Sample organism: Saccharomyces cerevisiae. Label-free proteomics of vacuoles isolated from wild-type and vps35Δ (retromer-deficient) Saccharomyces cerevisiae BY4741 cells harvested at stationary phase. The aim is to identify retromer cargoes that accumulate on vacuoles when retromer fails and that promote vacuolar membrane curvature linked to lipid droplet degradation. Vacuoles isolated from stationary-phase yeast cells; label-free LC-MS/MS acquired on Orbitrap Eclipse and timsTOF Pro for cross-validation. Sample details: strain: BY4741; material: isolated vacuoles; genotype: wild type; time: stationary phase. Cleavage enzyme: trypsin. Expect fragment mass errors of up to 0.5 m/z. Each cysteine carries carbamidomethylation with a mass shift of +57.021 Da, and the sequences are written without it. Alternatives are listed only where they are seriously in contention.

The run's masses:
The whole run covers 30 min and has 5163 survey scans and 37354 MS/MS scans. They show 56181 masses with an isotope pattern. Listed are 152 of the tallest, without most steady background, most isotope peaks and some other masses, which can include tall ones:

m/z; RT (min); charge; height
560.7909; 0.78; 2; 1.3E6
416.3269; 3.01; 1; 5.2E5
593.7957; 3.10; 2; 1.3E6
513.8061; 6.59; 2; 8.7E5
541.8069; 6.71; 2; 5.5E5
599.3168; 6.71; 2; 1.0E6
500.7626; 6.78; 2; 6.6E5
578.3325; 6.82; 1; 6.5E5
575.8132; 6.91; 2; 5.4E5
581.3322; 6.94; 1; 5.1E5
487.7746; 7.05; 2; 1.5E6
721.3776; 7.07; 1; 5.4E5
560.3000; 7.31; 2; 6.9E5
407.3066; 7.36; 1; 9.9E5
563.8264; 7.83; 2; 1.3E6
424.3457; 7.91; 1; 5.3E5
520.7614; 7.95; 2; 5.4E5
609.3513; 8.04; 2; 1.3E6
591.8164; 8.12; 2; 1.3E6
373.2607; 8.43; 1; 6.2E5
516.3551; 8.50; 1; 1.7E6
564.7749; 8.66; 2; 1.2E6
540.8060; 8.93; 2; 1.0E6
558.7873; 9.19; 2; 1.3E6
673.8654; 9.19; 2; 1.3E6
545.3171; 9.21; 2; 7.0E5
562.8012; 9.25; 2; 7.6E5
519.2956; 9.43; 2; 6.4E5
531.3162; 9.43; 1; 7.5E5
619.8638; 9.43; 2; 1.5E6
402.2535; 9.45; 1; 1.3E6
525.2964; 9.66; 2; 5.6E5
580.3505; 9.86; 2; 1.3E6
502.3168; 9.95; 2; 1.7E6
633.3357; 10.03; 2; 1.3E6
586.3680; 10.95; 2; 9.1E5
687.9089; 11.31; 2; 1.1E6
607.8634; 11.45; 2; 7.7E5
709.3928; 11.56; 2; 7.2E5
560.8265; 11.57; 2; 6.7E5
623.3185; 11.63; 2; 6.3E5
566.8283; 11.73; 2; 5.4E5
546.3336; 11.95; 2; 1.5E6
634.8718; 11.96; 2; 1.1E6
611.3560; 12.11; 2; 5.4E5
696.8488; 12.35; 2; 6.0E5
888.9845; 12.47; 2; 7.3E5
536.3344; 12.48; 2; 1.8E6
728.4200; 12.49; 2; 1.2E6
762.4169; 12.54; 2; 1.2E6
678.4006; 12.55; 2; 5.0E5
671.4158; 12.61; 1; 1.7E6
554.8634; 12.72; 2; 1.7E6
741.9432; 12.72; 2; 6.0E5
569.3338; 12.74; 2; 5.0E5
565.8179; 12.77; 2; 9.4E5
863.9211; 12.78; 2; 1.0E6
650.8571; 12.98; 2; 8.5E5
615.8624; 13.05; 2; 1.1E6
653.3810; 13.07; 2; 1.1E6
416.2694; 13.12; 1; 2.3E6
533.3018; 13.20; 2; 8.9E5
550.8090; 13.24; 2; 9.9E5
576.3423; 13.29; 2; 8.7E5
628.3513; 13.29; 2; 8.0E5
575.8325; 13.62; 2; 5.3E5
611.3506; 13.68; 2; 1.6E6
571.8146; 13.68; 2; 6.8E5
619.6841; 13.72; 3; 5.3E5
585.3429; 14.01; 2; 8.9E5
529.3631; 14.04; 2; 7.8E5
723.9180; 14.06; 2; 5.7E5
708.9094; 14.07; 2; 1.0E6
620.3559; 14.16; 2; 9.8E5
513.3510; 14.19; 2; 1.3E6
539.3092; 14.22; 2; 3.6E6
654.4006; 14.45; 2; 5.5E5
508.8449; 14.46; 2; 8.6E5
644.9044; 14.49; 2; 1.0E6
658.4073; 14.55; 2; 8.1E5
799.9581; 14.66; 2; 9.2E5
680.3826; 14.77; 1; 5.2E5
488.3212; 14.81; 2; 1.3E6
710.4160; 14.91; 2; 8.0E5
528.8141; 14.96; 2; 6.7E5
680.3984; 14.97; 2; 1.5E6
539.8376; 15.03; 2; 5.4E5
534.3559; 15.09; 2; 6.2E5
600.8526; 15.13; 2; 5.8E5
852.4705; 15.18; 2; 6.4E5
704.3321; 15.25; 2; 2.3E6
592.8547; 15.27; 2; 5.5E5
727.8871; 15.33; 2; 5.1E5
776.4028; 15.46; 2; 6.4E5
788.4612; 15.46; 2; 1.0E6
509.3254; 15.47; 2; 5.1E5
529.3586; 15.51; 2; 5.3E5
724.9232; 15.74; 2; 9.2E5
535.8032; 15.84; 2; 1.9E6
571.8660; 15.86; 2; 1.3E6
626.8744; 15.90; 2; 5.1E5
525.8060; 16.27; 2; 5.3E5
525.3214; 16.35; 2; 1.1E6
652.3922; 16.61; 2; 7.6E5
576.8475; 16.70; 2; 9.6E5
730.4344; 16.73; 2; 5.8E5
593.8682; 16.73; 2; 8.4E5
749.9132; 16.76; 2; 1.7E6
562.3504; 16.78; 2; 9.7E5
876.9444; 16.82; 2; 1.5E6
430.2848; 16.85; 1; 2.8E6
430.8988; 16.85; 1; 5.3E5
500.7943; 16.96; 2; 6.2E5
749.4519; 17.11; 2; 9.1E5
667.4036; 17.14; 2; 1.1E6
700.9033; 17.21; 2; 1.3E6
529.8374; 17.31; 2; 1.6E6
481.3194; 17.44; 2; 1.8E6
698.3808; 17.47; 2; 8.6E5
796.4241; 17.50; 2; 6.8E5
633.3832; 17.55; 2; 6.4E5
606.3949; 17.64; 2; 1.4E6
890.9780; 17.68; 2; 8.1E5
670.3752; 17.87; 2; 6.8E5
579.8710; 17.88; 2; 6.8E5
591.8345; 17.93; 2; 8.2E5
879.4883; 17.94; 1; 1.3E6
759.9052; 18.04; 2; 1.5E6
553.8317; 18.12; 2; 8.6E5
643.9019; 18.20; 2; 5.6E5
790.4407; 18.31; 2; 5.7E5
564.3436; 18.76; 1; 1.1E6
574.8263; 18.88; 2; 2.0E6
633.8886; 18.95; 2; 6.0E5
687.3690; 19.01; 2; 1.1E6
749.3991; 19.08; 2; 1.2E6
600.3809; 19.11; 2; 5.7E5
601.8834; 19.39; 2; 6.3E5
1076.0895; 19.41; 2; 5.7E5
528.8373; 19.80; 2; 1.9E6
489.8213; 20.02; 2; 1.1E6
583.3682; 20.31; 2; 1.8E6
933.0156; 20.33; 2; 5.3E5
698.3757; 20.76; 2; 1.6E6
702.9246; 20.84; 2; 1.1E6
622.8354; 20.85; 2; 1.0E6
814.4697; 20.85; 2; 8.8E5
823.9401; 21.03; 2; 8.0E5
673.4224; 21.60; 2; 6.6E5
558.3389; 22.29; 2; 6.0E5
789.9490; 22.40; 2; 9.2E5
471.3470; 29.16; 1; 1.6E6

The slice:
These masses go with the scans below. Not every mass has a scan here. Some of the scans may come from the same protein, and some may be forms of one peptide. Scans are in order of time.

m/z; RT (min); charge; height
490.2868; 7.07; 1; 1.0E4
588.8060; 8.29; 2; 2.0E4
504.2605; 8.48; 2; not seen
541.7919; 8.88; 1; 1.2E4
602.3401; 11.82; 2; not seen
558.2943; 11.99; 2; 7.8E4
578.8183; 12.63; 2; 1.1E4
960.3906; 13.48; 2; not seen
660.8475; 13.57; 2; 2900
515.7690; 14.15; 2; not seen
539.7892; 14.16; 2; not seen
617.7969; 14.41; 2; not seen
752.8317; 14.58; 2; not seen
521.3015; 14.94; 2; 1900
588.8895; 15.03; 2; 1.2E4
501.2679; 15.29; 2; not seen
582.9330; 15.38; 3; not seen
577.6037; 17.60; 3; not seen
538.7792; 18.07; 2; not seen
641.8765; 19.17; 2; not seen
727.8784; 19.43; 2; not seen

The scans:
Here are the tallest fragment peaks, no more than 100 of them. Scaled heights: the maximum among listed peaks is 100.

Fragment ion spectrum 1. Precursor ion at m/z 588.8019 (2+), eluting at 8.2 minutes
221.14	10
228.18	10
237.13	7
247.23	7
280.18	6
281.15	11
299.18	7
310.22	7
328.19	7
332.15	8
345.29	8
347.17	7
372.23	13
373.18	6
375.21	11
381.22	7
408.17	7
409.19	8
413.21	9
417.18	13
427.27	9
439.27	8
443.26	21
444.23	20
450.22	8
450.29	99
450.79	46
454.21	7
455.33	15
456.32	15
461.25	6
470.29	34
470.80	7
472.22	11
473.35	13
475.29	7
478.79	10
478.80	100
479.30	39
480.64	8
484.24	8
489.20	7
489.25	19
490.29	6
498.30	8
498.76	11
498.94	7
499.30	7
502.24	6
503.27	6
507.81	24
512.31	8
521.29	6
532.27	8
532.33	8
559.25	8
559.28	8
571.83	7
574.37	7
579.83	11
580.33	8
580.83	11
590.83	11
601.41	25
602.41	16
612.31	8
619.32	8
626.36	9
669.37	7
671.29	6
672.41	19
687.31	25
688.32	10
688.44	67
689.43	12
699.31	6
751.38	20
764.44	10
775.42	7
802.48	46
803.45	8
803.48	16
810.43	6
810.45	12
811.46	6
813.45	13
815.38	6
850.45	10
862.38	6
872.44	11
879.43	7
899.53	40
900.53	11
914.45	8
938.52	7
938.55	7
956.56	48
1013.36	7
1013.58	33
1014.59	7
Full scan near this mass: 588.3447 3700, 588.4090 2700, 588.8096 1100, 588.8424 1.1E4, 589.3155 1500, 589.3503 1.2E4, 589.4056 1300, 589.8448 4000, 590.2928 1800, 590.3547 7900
Proposed sequence: YGGPNSQQVVK
Estimated probability: 99%
Protein: Dipeptidyl aminopeptidase B (DAP2, P18962)
Interpreted peaks: b2 = 221.14, y2-H2O = 228.18, y3 = 345.29, a4 = 347.17, b4 = 375.21, y8++ = 450.29, y4-H2O = 455.33, y4-NH3 = 456.32, a5 = 461.25, b5-NH3 = 472.22, y4 = 473.35, y9++ = 478.80, b5 = 489.25, b5 iso1 = 490.29, b6-NH3 = 559.25, parent-H2O++ = 579.83, y5 = 601.41, b7-NH3 = 687.31, b7-NH3 iso1 = 688.32, y6 = 688.44, y6 iso1 = 689.43, y7 = 802.48, y7 iso1 = 803.45, b8-NH3 = 815.38, y8 = 899.53, y8 iso1 = 900.53, b9-NH3 = 914.45, y9-H2O = 938.52, y9 = 956.56, y10 = 1013.58, y10 iso1 = 1014.59

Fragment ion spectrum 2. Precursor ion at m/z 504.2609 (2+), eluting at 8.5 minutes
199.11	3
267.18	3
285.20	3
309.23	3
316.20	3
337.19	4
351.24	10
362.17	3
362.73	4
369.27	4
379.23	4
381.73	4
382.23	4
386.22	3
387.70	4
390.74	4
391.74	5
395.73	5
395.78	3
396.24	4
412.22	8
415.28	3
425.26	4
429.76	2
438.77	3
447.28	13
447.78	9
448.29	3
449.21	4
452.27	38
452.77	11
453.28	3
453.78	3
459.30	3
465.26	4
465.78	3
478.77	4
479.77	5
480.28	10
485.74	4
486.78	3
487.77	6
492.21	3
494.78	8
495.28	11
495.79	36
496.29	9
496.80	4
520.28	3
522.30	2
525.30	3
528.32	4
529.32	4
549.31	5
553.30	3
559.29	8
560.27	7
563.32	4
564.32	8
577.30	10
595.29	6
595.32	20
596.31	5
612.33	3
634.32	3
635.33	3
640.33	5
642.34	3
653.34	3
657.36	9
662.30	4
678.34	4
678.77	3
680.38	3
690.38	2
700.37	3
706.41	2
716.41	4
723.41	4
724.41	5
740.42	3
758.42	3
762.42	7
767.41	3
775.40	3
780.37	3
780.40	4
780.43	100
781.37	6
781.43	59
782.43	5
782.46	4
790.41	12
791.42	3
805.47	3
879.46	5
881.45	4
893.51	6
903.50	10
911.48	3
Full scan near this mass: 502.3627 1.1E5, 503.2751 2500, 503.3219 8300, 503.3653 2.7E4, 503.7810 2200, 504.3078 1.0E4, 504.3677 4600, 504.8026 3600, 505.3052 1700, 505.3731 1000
Proposed sequence: NLGKDEFGK
Estimated probability: 99%
Protein: Dipeptidyl aminopeptidase B (DAP2, P18962)
Interpreted peaks: b3-H2O = 267.18, b3 = 285.20, y3 = 351.24, b4-NH3 = 396.24, y8++ = 447.28, y4 = 480.28, parent-H2O++ = 495.28, b5 = 528.32, y5-H2O = 577.30, y5 = 595.32, y5 iso1 = 596.31, b6-NH3 = 640.33, b6 = 657.36, y6-NH3 = 706.41, y6 = 723.41, y7-H2O = 762.42, y7 = 780.43, y7 iso1 = 781.37, y8 = 893.51

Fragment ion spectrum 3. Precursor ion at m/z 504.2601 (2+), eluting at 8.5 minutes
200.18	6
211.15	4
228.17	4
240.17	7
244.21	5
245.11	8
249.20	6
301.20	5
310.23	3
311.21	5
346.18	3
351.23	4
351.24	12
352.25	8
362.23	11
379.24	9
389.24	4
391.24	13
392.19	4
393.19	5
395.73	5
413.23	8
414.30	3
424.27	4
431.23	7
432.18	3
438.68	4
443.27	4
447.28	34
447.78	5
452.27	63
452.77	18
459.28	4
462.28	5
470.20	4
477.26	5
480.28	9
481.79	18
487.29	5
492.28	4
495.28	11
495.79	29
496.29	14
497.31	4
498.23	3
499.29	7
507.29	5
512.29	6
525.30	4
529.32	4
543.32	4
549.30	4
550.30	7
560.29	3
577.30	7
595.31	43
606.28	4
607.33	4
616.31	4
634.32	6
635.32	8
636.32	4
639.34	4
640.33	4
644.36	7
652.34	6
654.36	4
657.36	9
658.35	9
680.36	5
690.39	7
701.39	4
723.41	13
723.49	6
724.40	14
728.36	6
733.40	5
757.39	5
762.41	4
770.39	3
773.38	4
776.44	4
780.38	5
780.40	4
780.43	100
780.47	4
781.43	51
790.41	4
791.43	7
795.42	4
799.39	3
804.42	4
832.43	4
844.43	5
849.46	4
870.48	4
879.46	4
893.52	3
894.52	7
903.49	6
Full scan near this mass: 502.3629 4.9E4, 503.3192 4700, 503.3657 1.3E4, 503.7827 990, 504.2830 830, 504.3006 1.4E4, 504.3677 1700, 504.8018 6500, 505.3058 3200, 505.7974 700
Same precursor as scan 2 and at about the same time. The peaks in common include that scan's b6, y3, y4, y5, y6, y7, y8 and y8++.
Proposed sequence: NLGKDEFGK
Estimated probability: 99%
Protein: Dipeptidyl aminopeptidase B (DAP2, P18962)
Interpreted peaks: a2 = 200.18, b2-NH3 = 211.15, b2 = 228.17, y3 = 351.24, y6++ = 362.23, b4 = 413.23, y8++ = 447.28, y4-H2O = 462.28, y4 = 480.28, parent-H2O++ = 495.28, y5-H2O = 577.30, y5 = 595.31, b6-H2O = 639.34, b6-NH3 = 640.33, b6 = 657.36, y6 = 723.41, y7-H2O = 762.41, y7 = 780.43, b7 = 804.42, b8-NH3 = 844.43, y8 = 893.52

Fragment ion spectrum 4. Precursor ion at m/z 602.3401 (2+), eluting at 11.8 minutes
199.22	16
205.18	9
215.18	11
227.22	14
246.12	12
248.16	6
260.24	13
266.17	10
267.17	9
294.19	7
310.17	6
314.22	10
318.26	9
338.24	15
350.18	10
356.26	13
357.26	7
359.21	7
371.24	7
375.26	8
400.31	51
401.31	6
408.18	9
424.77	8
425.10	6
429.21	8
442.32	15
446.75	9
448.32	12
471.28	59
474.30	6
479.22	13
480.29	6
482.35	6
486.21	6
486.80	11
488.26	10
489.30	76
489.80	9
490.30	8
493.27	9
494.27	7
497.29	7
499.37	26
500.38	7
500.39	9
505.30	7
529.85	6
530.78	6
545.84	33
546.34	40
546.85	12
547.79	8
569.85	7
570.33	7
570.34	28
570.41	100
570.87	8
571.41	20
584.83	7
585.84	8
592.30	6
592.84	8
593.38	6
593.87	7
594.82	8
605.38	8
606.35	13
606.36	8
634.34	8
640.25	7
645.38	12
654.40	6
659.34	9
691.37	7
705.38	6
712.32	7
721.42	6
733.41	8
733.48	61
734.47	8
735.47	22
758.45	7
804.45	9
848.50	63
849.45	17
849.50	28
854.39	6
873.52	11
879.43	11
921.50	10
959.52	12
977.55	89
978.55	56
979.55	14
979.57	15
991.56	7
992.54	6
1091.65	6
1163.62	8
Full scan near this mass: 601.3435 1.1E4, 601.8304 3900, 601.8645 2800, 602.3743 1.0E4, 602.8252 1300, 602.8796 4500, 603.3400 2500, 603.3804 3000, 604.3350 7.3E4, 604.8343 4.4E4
Proposed sequence: ILEDYAVPRK
Estimated probability: 99%
Protein: Dipeptidyl aminopeptidase B (DAP2, P18962)
Interpreted peaks: a2 = 199.22, b2 = 227.22, b3-H2O = 338.24, b3 = 356.26, y3 = 400.31, y3 iso1 = 401.31, y7++ = 424.77, b4 = 471.28, y4-NH3 = 482.35, y8++ = 489.30, y4 = 499.37, y4 iso1 = 500.38, y9++ = 545.84, y5 = 570.41, a5 = 606.35, b5 = 634.34, b6 = 705.38, y6 = 733.48, y6 iso1 = 734.47, b7 = 804.45, y7 = 848.50, y7 iso1 = 849.45, a8 = 873.52, y8-H2O = 959.52, y8 = 977.55, y8 iso1 = 978.55

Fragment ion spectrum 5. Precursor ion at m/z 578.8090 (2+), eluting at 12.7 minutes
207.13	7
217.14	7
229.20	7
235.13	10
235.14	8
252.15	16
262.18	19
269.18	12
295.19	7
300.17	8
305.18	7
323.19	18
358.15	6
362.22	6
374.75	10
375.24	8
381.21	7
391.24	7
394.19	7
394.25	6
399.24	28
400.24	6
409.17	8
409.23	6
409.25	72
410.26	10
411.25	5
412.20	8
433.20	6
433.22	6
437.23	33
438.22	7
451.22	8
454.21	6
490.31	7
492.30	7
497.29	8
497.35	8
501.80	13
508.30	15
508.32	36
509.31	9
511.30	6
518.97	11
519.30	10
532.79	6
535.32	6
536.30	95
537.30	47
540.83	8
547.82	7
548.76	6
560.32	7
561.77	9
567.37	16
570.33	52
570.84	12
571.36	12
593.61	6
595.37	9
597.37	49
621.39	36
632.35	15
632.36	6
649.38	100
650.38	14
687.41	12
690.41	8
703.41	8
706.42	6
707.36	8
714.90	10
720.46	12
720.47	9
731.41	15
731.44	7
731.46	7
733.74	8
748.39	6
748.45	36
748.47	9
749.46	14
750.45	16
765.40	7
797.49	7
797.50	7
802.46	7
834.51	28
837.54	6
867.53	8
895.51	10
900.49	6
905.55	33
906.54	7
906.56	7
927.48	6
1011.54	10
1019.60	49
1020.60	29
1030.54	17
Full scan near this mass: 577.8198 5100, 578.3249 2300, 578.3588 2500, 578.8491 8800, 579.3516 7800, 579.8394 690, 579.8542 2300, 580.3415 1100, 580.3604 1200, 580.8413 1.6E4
Proposed sequence: HNANVIVFDK
Estimated probability: 99%
Protein: Dipeptidyl aminopeptidase B (DAP2, P18962)
Interpreted peaks: b2-NH3 = 235.13, b2 = 252.15, y2 = 262.18, a3 = 295.19, b3-H2O = 305.18, b3 = 323.19, b7++ = 374.75, y3-H2O = 391.24, y3 = 409.25, y3 iso1 = 410.26, b4 = 437.23, b4 iso1 = 438.22, y4-H2O = 490.31, y4 = 508.32, y4 iso1 = 509.31, b5-NH3 = 519.30, b5 = 536.30, y5 = 621.39, b6-NH3 = 632.35, b6 = 649.38, b6 iso1 = 650.38, y6-NH3 = 703.41, y6 = 720.46, b7-NH3 = 731.41, b7 = 748.45, y7 = 834.51, a8 = 867.53, b8 = 895.51, y8 = 905.55, y8 iso1 = 906.54, y9 = 1019.60, y9 iso1 = 1020.60

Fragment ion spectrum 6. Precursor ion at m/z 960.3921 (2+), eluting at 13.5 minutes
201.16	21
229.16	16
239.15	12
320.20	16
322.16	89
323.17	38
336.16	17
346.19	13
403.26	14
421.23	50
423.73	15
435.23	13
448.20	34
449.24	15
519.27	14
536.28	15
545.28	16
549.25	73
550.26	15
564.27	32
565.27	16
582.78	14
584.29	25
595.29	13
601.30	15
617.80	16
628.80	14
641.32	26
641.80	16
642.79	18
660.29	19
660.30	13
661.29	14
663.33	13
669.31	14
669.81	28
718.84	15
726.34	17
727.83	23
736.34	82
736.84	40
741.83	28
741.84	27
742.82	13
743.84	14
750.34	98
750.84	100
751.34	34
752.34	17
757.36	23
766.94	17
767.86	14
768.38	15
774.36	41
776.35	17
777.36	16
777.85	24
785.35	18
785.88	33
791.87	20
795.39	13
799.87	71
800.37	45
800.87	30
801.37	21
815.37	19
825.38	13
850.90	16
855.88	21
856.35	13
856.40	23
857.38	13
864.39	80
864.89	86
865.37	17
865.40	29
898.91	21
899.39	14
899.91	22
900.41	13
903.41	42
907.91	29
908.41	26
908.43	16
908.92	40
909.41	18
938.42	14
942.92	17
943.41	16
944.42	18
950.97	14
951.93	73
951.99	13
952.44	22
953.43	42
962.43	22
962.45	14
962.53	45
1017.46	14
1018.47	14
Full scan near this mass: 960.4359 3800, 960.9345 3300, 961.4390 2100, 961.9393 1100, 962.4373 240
Proposed sequence: YM(+15.99)HTPQENFDGYVESS
Estimated probability: 99%
Protein: Dipeptidyl aminopeptidase B (DAP2, P18962)
Interpreted peaks: y3 = 322.16, y4-H2O = 403.26, y4 = 421.23, b3 = 448.20, b4 = 549.25, b4 iso1 = 550.26, y5 = 584.29, y6 = 641.32, b12++ = 750.34, b6-NH3 = 757.36, b6 = 774.36, b13++ = 799.87, b14++ = 864.39, y8 or b7 = 903.41, y9 or b8 = 1017.46

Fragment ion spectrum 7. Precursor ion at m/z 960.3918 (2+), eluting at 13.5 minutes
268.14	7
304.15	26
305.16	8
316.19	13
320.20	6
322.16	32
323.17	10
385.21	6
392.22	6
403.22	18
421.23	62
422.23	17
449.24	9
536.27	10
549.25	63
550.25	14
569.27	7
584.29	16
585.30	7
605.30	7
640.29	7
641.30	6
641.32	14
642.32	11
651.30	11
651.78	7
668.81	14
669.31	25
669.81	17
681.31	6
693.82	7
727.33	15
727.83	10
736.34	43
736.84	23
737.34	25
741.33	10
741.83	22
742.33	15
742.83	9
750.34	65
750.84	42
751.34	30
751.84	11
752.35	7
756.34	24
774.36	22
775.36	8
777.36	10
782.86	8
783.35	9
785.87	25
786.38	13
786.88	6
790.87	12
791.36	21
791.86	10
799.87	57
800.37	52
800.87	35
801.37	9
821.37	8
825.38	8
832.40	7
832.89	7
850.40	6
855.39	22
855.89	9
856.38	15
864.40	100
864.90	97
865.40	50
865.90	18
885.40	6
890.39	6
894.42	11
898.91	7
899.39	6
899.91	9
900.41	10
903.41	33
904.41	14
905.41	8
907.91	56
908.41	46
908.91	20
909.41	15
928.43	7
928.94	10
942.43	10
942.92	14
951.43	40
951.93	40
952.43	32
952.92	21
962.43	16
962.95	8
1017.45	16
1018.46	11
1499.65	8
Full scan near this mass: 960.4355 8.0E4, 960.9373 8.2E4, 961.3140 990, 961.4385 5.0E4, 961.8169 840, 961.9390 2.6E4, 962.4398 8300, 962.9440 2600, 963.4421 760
The same precursor as scan 6 and at about the same time. Recurring here: that scan's b6, b12++, b13++, b14++, y3, y4, y5 and y6.
Proposed sequence: YM(+15.99)HTPQENFDGYVESS
Estimated probability: 99%
Protein: Dipeptidyl aminopeptidase B (DAP2, P18962)
Interpreted peaks: y3-H2O = 304.15, y3 = 322.16, y4-H2O = 403.22, y4 = 421.23, y4 iso1 = 422.23, b4 = 549.25, b4 iso1 = 550.25, y5 = 584.29, y5 iso1 = 585.30, b10++ = 640.29, y6 = 641.32, b11++ = 668.81, b12++ = 750.34, y7 or b6-H2O = 756.34, b6 = 774.36, b6 iso1 = 775.36, b13++ = 799.87, b14++ = 864.40, y8 or b7 = 903.41, b15++ = 907.91, parent-H2O++ = 951.43, y9 or b8 = 1017.45, b12 = 1499.65

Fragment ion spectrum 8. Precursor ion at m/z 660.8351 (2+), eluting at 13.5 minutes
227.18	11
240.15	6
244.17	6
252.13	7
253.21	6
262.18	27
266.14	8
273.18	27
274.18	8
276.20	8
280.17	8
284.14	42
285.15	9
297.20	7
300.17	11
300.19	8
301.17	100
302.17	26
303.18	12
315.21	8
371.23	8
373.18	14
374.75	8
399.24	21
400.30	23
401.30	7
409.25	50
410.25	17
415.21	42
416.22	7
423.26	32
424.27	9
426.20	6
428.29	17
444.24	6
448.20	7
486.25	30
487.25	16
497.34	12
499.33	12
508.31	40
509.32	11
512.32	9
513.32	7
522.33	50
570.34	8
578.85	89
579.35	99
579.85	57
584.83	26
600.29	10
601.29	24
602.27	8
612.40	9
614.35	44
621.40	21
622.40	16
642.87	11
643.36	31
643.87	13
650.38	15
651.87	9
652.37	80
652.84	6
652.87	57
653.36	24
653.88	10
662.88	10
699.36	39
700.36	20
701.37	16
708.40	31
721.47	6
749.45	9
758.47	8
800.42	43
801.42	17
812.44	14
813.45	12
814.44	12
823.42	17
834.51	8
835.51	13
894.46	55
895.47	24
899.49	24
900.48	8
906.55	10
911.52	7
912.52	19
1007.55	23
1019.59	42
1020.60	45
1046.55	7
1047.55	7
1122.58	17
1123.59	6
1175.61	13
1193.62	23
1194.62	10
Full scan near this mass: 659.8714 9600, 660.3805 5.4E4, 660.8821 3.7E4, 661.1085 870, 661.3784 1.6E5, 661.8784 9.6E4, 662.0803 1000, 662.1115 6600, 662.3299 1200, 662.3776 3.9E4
Relative to scan 5, the neutral mass is about 164.05 Da heavier. Shared peaks include that scan's y2, y3, y4 and y5. Moved by the same mass: that scan's b4 to 601.29 (b5 here), b7 to 912.52 (b8 here).
Proposed sequence: YHNAN(+0.98)VIVFDK
Estimated probability: 60%
Protein: Dipeptidyl aminopeptidase B (DAP2, P18962), if the peptide is right
Interpreted peaks: y2-H2O = 244.17, y2 = 262.18, a2 = 273.18, b2 = 301.17, y3 = 409.25, y3 iso1 = 410.25, b3 = 415.21, b3 iso1 = 416.22, b4 = 486.25, y4 = 508.31, y4 iso1 = 509.32, y10-H2O++ = 570.34, y10++ = 579.35, b5 = 601.29, b5 iso1 = 602.27, y5 = 621.40, parent-H2O++ = 651.87, y7 = 835.51, b8-H2O = 894.46, y8 = 906.55, b8 = 912.52, y9 = 1020.60

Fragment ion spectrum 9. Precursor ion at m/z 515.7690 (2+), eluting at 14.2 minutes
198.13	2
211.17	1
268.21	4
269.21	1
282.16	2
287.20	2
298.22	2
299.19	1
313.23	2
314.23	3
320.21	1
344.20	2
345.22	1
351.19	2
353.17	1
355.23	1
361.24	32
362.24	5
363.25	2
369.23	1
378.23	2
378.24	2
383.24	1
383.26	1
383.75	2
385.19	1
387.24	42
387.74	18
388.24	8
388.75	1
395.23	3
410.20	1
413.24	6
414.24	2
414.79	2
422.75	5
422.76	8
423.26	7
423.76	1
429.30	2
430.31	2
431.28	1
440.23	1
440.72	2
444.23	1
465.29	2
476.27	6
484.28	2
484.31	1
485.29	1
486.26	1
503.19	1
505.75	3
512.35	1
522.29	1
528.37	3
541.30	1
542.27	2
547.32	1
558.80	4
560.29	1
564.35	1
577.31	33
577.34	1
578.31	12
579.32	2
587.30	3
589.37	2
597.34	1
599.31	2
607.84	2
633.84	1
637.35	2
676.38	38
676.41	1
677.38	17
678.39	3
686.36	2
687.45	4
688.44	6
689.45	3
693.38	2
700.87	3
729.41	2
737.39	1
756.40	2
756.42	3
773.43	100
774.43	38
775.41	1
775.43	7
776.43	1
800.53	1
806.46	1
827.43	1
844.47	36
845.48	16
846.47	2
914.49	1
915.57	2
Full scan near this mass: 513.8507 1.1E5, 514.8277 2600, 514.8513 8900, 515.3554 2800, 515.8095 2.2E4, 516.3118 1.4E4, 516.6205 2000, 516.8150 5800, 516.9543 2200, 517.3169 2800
Proposed sequence: SVAPVTDWR
Estimated probability: 99%
Protein: Dipeptidyl aminopeptidase B (DAP2, P18962)
Interpreted peaks: y2-NH3 = 344.20, y2 = 361.24, y2 iso1 = 362.24, y6++ = 387.24, y7++ = 422.76, y3 = 476.27, y4 = 577.31, y5 = 676.38, y6-NH3 = 756.42, y6 = 773.43, y6 iso1 = 774.43, y7 = 844.47, y7 iso1 = 845.48

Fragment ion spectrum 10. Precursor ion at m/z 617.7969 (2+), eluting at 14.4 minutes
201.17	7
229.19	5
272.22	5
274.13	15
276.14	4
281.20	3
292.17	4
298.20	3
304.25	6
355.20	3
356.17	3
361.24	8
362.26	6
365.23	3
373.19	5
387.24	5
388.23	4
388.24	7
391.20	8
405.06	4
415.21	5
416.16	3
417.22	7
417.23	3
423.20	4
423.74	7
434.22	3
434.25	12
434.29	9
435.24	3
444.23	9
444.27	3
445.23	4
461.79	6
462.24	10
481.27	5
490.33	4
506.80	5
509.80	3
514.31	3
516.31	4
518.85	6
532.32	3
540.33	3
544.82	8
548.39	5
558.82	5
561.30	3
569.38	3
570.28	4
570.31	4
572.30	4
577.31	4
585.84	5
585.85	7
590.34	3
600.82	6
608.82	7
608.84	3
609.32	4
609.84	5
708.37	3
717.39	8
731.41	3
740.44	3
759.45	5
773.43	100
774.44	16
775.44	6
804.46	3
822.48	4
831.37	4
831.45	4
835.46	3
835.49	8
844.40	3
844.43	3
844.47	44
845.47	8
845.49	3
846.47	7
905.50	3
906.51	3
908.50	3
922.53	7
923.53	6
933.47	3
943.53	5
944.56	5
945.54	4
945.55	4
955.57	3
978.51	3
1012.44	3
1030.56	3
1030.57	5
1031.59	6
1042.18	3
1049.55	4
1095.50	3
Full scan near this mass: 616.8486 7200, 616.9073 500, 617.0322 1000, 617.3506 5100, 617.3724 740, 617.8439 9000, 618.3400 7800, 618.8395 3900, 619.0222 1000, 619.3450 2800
Relative to scan 9, this peptide measures about 204.06 Da heavier. Recurring here: scan 9's y2, y4, y6 and y7.
Proposed sequence: GM(+15.99)SVAPVTDWR
Estimated probability: 99%
Protein: Dipeptidyl aminopeptidase B (DAP2, P18962)
Interpreted peaks: b3-H2O = 274.13, b3 = 292.17, y2 = 361.24, b4-H2O = 373.19, b4 = 391.20, a5 = 434.25, b5-H2O = 444.23, b5 = 462.24, y4 = 577.31, b8 = 759.45, y6 = 773.43, y6 iso1 = 774.44, y7 = 844.47, y7 iso1 = 845.47, y8 = 943.53, y9 = 1030.57

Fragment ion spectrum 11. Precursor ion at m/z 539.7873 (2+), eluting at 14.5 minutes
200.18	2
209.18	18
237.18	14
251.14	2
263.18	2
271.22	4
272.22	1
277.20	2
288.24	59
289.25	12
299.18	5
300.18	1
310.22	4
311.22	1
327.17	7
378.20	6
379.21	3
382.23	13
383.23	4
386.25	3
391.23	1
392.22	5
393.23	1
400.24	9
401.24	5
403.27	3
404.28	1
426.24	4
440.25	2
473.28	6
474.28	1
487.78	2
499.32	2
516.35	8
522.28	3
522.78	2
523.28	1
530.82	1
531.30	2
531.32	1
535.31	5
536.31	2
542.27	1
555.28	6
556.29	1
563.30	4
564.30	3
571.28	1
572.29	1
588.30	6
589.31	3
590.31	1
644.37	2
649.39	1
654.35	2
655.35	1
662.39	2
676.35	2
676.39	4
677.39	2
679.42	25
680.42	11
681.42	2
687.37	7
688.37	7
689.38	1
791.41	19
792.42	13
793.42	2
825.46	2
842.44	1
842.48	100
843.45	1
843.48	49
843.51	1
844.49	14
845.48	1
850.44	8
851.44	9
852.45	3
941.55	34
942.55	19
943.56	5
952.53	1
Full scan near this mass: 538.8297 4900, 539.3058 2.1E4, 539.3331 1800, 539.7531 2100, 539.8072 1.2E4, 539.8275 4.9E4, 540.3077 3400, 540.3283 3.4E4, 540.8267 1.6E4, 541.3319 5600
Proposed sequence: HVYYIDLR
Estimated probability: 99%
Protein: Dipeptidyl aminopeptidase B (DAP2, P18962)
Interpreted peaks: a2 = 209.18, b2 = 237.18, y2-NH3 = 271.22, y2 = 288.24, b3-H2O = 382.23, y3-NH3 = 386.25, b3 = 400.24, y3 = 403.27, y3 iso1 = 404.28, y4 = 516.35, a4 = 535.31, b4 = 563.30, b5 = 676.39, b5 iso1 = 677.39, y5 = 679.42, y5 iso1 = 680.42, b6 = 791.41, y6-NH3 = 825.46, y6 = 842.48, y6 iso1 = 843.45, y7 = 941.55, y7 iso1 = 942.55

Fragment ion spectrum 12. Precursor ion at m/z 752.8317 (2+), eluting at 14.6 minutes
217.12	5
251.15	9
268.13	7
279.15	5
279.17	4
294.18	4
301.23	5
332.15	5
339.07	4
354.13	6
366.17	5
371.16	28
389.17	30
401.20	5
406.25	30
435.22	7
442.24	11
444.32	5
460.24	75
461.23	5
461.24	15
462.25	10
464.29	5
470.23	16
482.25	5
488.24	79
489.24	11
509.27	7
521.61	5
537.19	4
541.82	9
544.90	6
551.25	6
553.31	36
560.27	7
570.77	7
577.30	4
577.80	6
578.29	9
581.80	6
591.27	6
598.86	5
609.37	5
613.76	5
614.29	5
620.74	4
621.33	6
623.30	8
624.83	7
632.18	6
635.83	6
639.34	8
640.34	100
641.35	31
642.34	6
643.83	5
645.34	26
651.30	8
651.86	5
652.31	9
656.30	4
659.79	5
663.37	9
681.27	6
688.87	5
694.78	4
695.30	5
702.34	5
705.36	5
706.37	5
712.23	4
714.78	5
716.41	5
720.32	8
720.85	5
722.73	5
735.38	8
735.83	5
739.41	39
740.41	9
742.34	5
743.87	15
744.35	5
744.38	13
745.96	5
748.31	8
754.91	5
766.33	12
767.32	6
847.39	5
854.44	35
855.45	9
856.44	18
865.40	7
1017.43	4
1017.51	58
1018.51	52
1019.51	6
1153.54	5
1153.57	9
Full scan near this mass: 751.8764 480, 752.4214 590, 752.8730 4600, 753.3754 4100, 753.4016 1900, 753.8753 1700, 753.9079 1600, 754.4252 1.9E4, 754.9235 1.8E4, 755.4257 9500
Proposed sequence: SEDGVYDVSFSSGR
Estimated probability: 99%
Protein: Dipeptidyl aminopeptidase B (DAP2, P18962)
Interpreted peaks: b2 = 217.12, y3-H2O = 301.23, b3 = 332.15, b4-H2O = 371.16, b4 = 389.17, y4 = 406.25, a5 = 460.24, b5-H2O = 470.23, b5 = 488.24, b5 iso1 = 489.24, y5 = 553.31, y11-H2O++ = 578.29, a6 or y6-NH3 = 623.30, y6 = 640.34, y6 iso1 = 641.35, b6 = 651.30, y7 = 739.41, y7 iso1 = 740.41, parent-H2O++ = 743.87, b7-H2O = 748.31, b7 = 766.33, b7 iso1 = 767.32, b8-H2O = 847.39, y8 = 854.44, y8 iso1 = 855.45, b8 = 865.40, y9 = 1017.51

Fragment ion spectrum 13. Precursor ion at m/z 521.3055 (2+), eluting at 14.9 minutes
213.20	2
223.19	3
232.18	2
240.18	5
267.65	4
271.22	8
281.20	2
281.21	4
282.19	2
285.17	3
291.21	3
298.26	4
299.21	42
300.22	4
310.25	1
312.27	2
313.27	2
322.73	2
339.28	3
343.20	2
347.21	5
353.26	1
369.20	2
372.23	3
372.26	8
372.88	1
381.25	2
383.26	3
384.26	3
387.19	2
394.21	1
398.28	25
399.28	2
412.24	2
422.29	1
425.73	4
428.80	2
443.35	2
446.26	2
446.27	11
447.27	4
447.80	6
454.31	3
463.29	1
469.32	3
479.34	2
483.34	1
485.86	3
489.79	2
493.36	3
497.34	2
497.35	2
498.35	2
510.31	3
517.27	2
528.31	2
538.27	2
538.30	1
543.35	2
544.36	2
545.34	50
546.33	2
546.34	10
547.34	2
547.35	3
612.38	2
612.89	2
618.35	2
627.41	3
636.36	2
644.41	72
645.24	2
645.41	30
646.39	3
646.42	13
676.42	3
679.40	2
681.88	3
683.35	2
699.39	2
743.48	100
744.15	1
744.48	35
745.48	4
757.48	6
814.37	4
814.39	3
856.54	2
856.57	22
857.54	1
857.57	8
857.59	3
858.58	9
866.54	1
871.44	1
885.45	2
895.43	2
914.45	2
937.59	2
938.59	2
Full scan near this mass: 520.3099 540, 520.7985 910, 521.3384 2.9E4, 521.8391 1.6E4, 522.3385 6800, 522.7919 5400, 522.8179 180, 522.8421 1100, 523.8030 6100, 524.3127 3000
Proposed sequence: NAIVVVVDGR
Estimated probability: 99%
Protein: Dipeptidyl aminopeptidase B (DAP2, P18962)
Interpreted peaks: y2 = 232.18, a3 = 271.22, b3-H2O = 281.21, b3 = 299.21, y3 = 347.21, b4-NH3 = 381.25, b4 = 398.28, b4 iso1 = 399.28, y4 = 446.27, y4 iso1 = 447.27, a5 = 469.32, b5-H2O = 479.34, b5 = 497.34, y5 = 545.34, y5 iso1 = 546.33, y6-NH3 = 627.41, y6 = 644.41, y6 iso1 = 645.24, y7 = 743.48, y8 = 856.57, y8 iso1 = 857.54

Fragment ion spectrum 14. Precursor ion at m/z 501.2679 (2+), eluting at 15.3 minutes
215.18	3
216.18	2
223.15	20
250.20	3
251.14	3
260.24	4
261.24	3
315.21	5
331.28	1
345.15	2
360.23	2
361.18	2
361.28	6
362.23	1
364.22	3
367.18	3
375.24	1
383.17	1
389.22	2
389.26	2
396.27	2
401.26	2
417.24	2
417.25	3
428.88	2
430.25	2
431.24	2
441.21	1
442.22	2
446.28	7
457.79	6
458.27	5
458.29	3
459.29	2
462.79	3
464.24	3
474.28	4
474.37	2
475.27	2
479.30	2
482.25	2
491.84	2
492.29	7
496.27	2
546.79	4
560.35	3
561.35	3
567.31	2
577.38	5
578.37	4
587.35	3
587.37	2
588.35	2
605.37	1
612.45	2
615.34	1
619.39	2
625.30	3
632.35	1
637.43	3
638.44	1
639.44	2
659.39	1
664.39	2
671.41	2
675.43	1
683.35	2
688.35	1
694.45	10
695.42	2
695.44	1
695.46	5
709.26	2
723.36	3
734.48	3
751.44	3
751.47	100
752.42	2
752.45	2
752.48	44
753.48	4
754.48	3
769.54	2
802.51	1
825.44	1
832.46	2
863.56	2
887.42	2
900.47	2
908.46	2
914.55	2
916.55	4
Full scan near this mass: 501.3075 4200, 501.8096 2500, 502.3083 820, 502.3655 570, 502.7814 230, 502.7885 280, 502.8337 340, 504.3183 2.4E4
Proposed sequence: SYGGYLTLK
Estimated probability: 85%
Protein: Dipeptidyl aminopeptidase B (DAP2, P18962)
Interpreted peaks: a2 = 223.15, b2 = 251.14, y2 = 260.24, y3 = 361.28, y3 iso1 = 362.23, y4 = 474.28, y5-H2O = 619.39, y5 = 637.43, y5 iso1 = 638.44, y6 = 694.45, y6 iso1 = 695.42, y7-NH3 = 734.48, y7 = 751.47, y7 iso1 = 752.42

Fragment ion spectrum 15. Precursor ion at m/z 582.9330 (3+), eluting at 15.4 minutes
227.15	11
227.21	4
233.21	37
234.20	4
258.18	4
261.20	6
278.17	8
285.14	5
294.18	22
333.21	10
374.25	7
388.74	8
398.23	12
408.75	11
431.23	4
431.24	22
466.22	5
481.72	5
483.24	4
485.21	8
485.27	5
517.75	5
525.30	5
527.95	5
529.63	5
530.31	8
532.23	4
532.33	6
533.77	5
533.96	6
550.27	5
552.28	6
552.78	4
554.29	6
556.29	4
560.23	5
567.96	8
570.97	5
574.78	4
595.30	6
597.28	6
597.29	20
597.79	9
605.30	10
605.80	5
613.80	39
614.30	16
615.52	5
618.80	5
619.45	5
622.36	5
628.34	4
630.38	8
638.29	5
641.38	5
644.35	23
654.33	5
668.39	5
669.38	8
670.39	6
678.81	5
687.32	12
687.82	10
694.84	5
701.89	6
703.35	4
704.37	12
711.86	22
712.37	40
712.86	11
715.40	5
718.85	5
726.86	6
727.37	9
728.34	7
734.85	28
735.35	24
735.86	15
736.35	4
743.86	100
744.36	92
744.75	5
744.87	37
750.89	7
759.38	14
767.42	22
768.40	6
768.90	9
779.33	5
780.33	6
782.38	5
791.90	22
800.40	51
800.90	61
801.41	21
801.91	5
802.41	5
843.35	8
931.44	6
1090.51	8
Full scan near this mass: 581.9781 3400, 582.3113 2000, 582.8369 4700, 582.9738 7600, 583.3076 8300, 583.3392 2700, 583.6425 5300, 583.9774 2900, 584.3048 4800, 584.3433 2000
Proposed sequence: FLLM(+15.99)HGTGDDNVHFQ
Estimated probability: 99%
Protein: Dipeptidyl aminopeptidase B (DAP2, P18962)
Interpreted peaks: a2 = 233.21, b2 = 261.20, y2 = 294.18, b3 = 374.25, b7++ = 408.75, y3 = 431.24, y4 = 530.31, y11++ = 613.80, y5 = 644.35, y12++ or a6 = 687.32, b6 = 715.40, b13++ = 727.37, y13-H2O++ = 734.85, y13++ = 743.86, y6 = 759.38, y14++ = 800.40, y8 = 931.44

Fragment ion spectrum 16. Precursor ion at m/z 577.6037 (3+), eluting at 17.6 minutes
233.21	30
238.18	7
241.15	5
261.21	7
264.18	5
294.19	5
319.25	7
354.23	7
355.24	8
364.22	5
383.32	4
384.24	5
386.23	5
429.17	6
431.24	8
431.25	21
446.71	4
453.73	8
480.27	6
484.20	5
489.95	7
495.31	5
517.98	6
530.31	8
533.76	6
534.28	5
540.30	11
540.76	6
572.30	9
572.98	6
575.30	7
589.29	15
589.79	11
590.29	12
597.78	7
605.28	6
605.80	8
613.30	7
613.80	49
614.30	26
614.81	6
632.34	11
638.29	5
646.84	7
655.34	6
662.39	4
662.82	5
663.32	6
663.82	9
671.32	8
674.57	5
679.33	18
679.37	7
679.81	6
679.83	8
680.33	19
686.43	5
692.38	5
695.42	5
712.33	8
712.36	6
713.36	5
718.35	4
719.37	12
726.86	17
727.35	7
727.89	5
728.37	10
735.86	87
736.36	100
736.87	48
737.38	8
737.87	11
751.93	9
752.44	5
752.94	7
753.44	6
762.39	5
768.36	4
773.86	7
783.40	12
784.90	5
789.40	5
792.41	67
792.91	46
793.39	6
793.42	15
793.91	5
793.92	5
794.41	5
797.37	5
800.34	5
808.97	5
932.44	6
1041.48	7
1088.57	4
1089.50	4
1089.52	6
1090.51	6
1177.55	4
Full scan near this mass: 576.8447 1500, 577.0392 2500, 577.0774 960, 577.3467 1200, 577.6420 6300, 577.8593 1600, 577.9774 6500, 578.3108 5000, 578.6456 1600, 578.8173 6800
Compared with scan 15, this peptide measures about 15.99 Da lighter. Shared peaks include that scan's b2, y2, y3, y4 and y11++. Moved by the same mass, divided by the ion's charge: that scan's b13++ to 719.37, y13++ to 735.86, y14++ to 792.41.
Proposed sequence: FLLMHGTGDDNVHFQ
Estimated probability: 99%
Protein: Dipeptidyl aminopeptidase B (DAP2, P18962)
Interpreted peaks: a2 = 233.21, b2 = 261.21, y2 = 294.19, y3 = 431.25, y4 = 530.31, y11++ = 613.80, y12++ = 679.33, b13++ = 719.37, y13-H2O++ = 726.86, y13++ = 735.86, y14-H2O++ = 783.40, y14++ = 792.41, b7 = 800.34, y10 = 1089.52

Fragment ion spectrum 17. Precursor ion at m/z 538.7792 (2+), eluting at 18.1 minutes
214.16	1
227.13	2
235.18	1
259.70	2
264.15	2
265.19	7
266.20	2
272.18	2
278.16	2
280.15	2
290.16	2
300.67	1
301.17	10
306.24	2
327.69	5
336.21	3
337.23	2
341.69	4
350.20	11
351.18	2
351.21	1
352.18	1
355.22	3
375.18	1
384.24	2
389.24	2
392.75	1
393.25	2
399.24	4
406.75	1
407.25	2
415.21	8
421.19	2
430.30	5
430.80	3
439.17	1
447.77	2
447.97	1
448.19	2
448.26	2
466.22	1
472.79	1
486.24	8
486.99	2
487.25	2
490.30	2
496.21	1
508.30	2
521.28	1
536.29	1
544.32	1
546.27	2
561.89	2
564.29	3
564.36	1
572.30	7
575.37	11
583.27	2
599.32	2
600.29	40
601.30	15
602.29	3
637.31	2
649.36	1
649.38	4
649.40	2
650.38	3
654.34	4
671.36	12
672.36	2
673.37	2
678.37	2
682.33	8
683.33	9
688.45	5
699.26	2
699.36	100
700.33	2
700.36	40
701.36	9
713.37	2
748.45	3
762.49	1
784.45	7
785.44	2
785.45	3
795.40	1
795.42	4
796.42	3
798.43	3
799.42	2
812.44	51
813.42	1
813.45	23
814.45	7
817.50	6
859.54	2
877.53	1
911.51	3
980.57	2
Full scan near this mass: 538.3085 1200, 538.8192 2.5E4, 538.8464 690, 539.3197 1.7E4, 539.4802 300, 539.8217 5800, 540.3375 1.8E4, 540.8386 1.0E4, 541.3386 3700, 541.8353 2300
Proposed sequence: YHNANVIVF
Estimated probability: 99%
Protein: Dipeptidyl aminopeptidase B (DAP2, P18962)
Interpreted peaks: y2 = 265.19, b2 = 301.17, b6++ = 350.20, b3 = 415.21, b4 = 486.24, a5 = 572.30, b5-NH3 = 583.27, b5 = 600.29, b5 iso1 = 601.30, a6 = 671.36, b6-NH3 = 682.33, b6 = 699.36, b6 iso1 = 700.33, a7 = 784.45, b7-NH3 = 795.42, b7 = 812.44, b7 iso1 = 813.42, b8 = 911.51

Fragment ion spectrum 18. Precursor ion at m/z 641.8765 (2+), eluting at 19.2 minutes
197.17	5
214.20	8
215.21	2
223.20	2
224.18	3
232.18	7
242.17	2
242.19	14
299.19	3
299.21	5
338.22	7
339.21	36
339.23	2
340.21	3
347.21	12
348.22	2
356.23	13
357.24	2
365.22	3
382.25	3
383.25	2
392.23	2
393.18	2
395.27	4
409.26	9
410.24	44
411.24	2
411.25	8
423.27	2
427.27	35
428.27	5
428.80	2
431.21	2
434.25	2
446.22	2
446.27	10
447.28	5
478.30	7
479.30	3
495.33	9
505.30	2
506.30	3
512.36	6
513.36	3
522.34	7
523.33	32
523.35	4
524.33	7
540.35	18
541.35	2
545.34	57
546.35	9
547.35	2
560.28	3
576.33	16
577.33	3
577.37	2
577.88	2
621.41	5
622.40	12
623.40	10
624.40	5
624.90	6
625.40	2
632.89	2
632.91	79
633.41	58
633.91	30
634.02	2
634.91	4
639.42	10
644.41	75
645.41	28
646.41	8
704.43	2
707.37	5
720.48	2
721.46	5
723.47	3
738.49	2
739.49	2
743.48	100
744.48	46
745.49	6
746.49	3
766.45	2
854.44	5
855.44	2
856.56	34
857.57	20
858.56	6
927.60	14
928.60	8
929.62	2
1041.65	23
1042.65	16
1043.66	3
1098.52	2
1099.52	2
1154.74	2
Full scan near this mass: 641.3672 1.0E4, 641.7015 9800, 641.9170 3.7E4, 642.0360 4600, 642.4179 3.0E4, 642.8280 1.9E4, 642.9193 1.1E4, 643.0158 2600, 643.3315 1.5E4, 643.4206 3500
Relative to scan 13, the neutral mass is about 241.14 Da heavier. The peaks in common include that scan's y2, y3, y4, y5, y6, y7 and y8. Moved by the same mass: scan 13's b3 to 540.35 (b5 here), b4 to 639.42 (b6 here), b5 to 738.49 (b7 here).
Proposed sequence: QLNAIVVVVDGR
Estimated probability: 99%
Protein: Dipeptidyl aminopeptidase B (DAP2, P18962)
Interpreted peaks: a2 or y2-H2O = 214.20, b2-H2O = 224.18, y2 = 232.18, b2 = 242.19, b3-H2O = 338.22, b3-NH3 = 339.21, y3 = 347.21, b3 = 356.23, b3 iso1 = 357.24, b4-H2O = 409.26, b4-NH3 = 410.24, b4-NH3 iso1 = 411.24, b4 = 427.27, y4 = 446.27, a5 = 512.36, b5-H2O = 522.34, b5-NH3 = 523.33, b5 = 540.35, b5 iso1 = 541.35, y5 = 545.34, y5 iso1 = 546.35, b6-H2O = 621.41, b6-NH3 = 622.40, parent-H2O++ = 632.91, b6 = 639.42, y6 = 644.41, y6 iso1 = 645.41, b7-H2O = 720.48, b7-NH3 = 721.46, b7 = 738.49, y7 = 743.48, y7 iso1 = 744.48, y8 = 856.56, y8 iso1 = 857.57, y9 = 927.60, y9 iso1 = 928.60, y10 = 1041.65, y10 iso1 = 1042.65, y11 = 1154.74

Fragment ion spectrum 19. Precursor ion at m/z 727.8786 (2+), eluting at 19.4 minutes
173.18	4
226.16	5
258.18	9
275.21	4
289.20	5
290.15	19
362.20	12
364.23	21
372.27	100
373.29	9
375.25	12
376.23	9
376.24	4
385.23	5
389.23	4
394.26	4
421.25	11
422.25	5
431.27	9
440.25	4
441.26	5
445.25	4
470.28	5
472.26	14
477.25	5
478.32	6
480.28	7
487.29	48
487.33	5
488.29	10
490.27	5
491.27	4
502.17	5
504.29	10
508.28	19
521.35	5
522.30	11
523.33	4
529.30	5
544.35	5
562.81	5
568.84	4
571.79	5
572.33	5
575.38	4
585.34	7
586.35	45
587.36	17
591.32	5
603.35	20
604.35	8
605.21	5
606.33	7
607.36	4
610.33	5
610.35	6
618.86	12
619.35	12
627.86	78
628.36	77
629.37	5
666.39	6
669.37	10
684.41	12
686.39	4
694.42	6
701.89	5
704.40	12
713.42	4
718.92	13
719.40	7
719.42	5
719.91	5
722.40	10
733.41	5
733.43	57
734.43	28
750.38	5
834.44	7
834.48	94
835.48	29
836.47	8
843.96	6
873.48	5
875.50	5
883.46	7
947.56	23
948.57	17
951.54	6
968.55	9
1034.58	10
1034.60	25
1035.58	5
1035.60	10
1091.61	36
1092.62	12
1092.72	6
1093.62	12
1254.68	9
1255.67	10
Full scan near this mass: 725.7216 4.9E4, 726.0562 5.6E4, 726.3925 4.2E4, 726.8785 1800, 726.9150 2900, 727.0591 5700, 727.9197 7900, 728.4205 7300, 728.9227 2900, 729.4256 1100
Proposed sequence: SLYGSLTFVDPQK
Estimated probability: 99%
Protein: Dipeptidyl aminopeptidase B (DAP2, P18962)
Interpreted peaks: a2 = 173.18, y2-NH3 = 258.18, y2 = 275.21, b3 = 364.23, y3 = 372.27, y3 iso1 = 373.29, b4 = 421.25, y4-NH3 = 470.28, a5 = 480.28, y4 = 487.29, b5-H2O = 490.27, b5 = 508.28, y5 = 586.35, y5 iso1 = 587.36, b6-H2O = 603.35, b6-H2O iso1 = 604.35, y11-H2O++ = 618.86, y11++ = 627.86, y12++ = 684.41, a7 = 694.42, b7-H2O = 704.40, parent-H2O++ = 718.92, b7 = 722.40, y6 = 733.43, y6 iso1 = 734.43, y7 = 834.48, y7 iso1 = 835.48, y8 = 947.56, y8 iso1 = 948.57, b9 = 968.55, y9 = 1034.60, y9 iso1 = 1035.58, y10 = 1091.61, y10 iso1 = 1092.62, y11 = 1254.68

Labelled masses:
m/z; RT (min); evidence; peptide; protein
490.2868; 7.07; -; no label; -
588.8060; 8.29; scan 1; YGGPNSQQVVK; DAP2
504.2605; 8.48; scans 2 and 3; NLGKDEFGK; DAP2
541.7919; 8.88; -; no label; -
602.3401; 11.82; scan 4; ILEDYAVPRK; DAP2
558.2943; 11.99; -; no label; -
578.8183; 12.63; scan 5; HNANVIVFDK; DAP2
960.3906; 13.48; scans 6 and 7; YM(+15.99)HTPQENFDGYVESS; DAP2
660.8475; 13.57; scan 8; YHNAN(+0.98)VIVFDK (uncertain); DAP2, if the peptide is right
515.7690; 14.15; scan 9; SVAPVTDWR; DAP2
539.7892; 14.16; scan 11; HVYYIDLR; DAP2
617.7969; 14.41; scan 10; GM(+15.99)SVAPVTDWR; DAP2
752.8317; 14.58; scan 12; SEDGVYDVSFSSGR; DAP2
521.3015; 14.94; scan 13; NAIVVVVDGR; DAP2
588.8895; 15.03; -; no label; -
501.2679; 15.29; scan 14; SYGGYLTLK; DAP2
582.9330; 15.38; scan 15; FLLM(+15.99)HGTGDDNVHFQ; DAP2
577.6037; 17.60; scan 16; FLLMHGTGDDNVHFQ; DAP2
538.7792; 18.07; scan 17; YHNANVIVF; DAP2
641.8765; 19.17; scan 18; QLNAIVVVVDGR; DAP2
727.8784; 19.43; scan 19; SLYGSLTFVDPQK; DAP2

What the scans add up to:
- Scans 1, 2, 3, 4, 5, 6, 7, 9, 10, 11, 12, 13, 14, 15, 16, 17, 18 and 19: 15 peptides of Dipeptidyl aminopeptidase B (DAP2, P18962). These scans cover residues 462-469, 481-494, 544-553, 559-567, 596-606, 619-630, 660-672, 679-687, 700-710, 720-735, 748-762 and 793-803 of its 818 residues. Scan 8 may belong here too.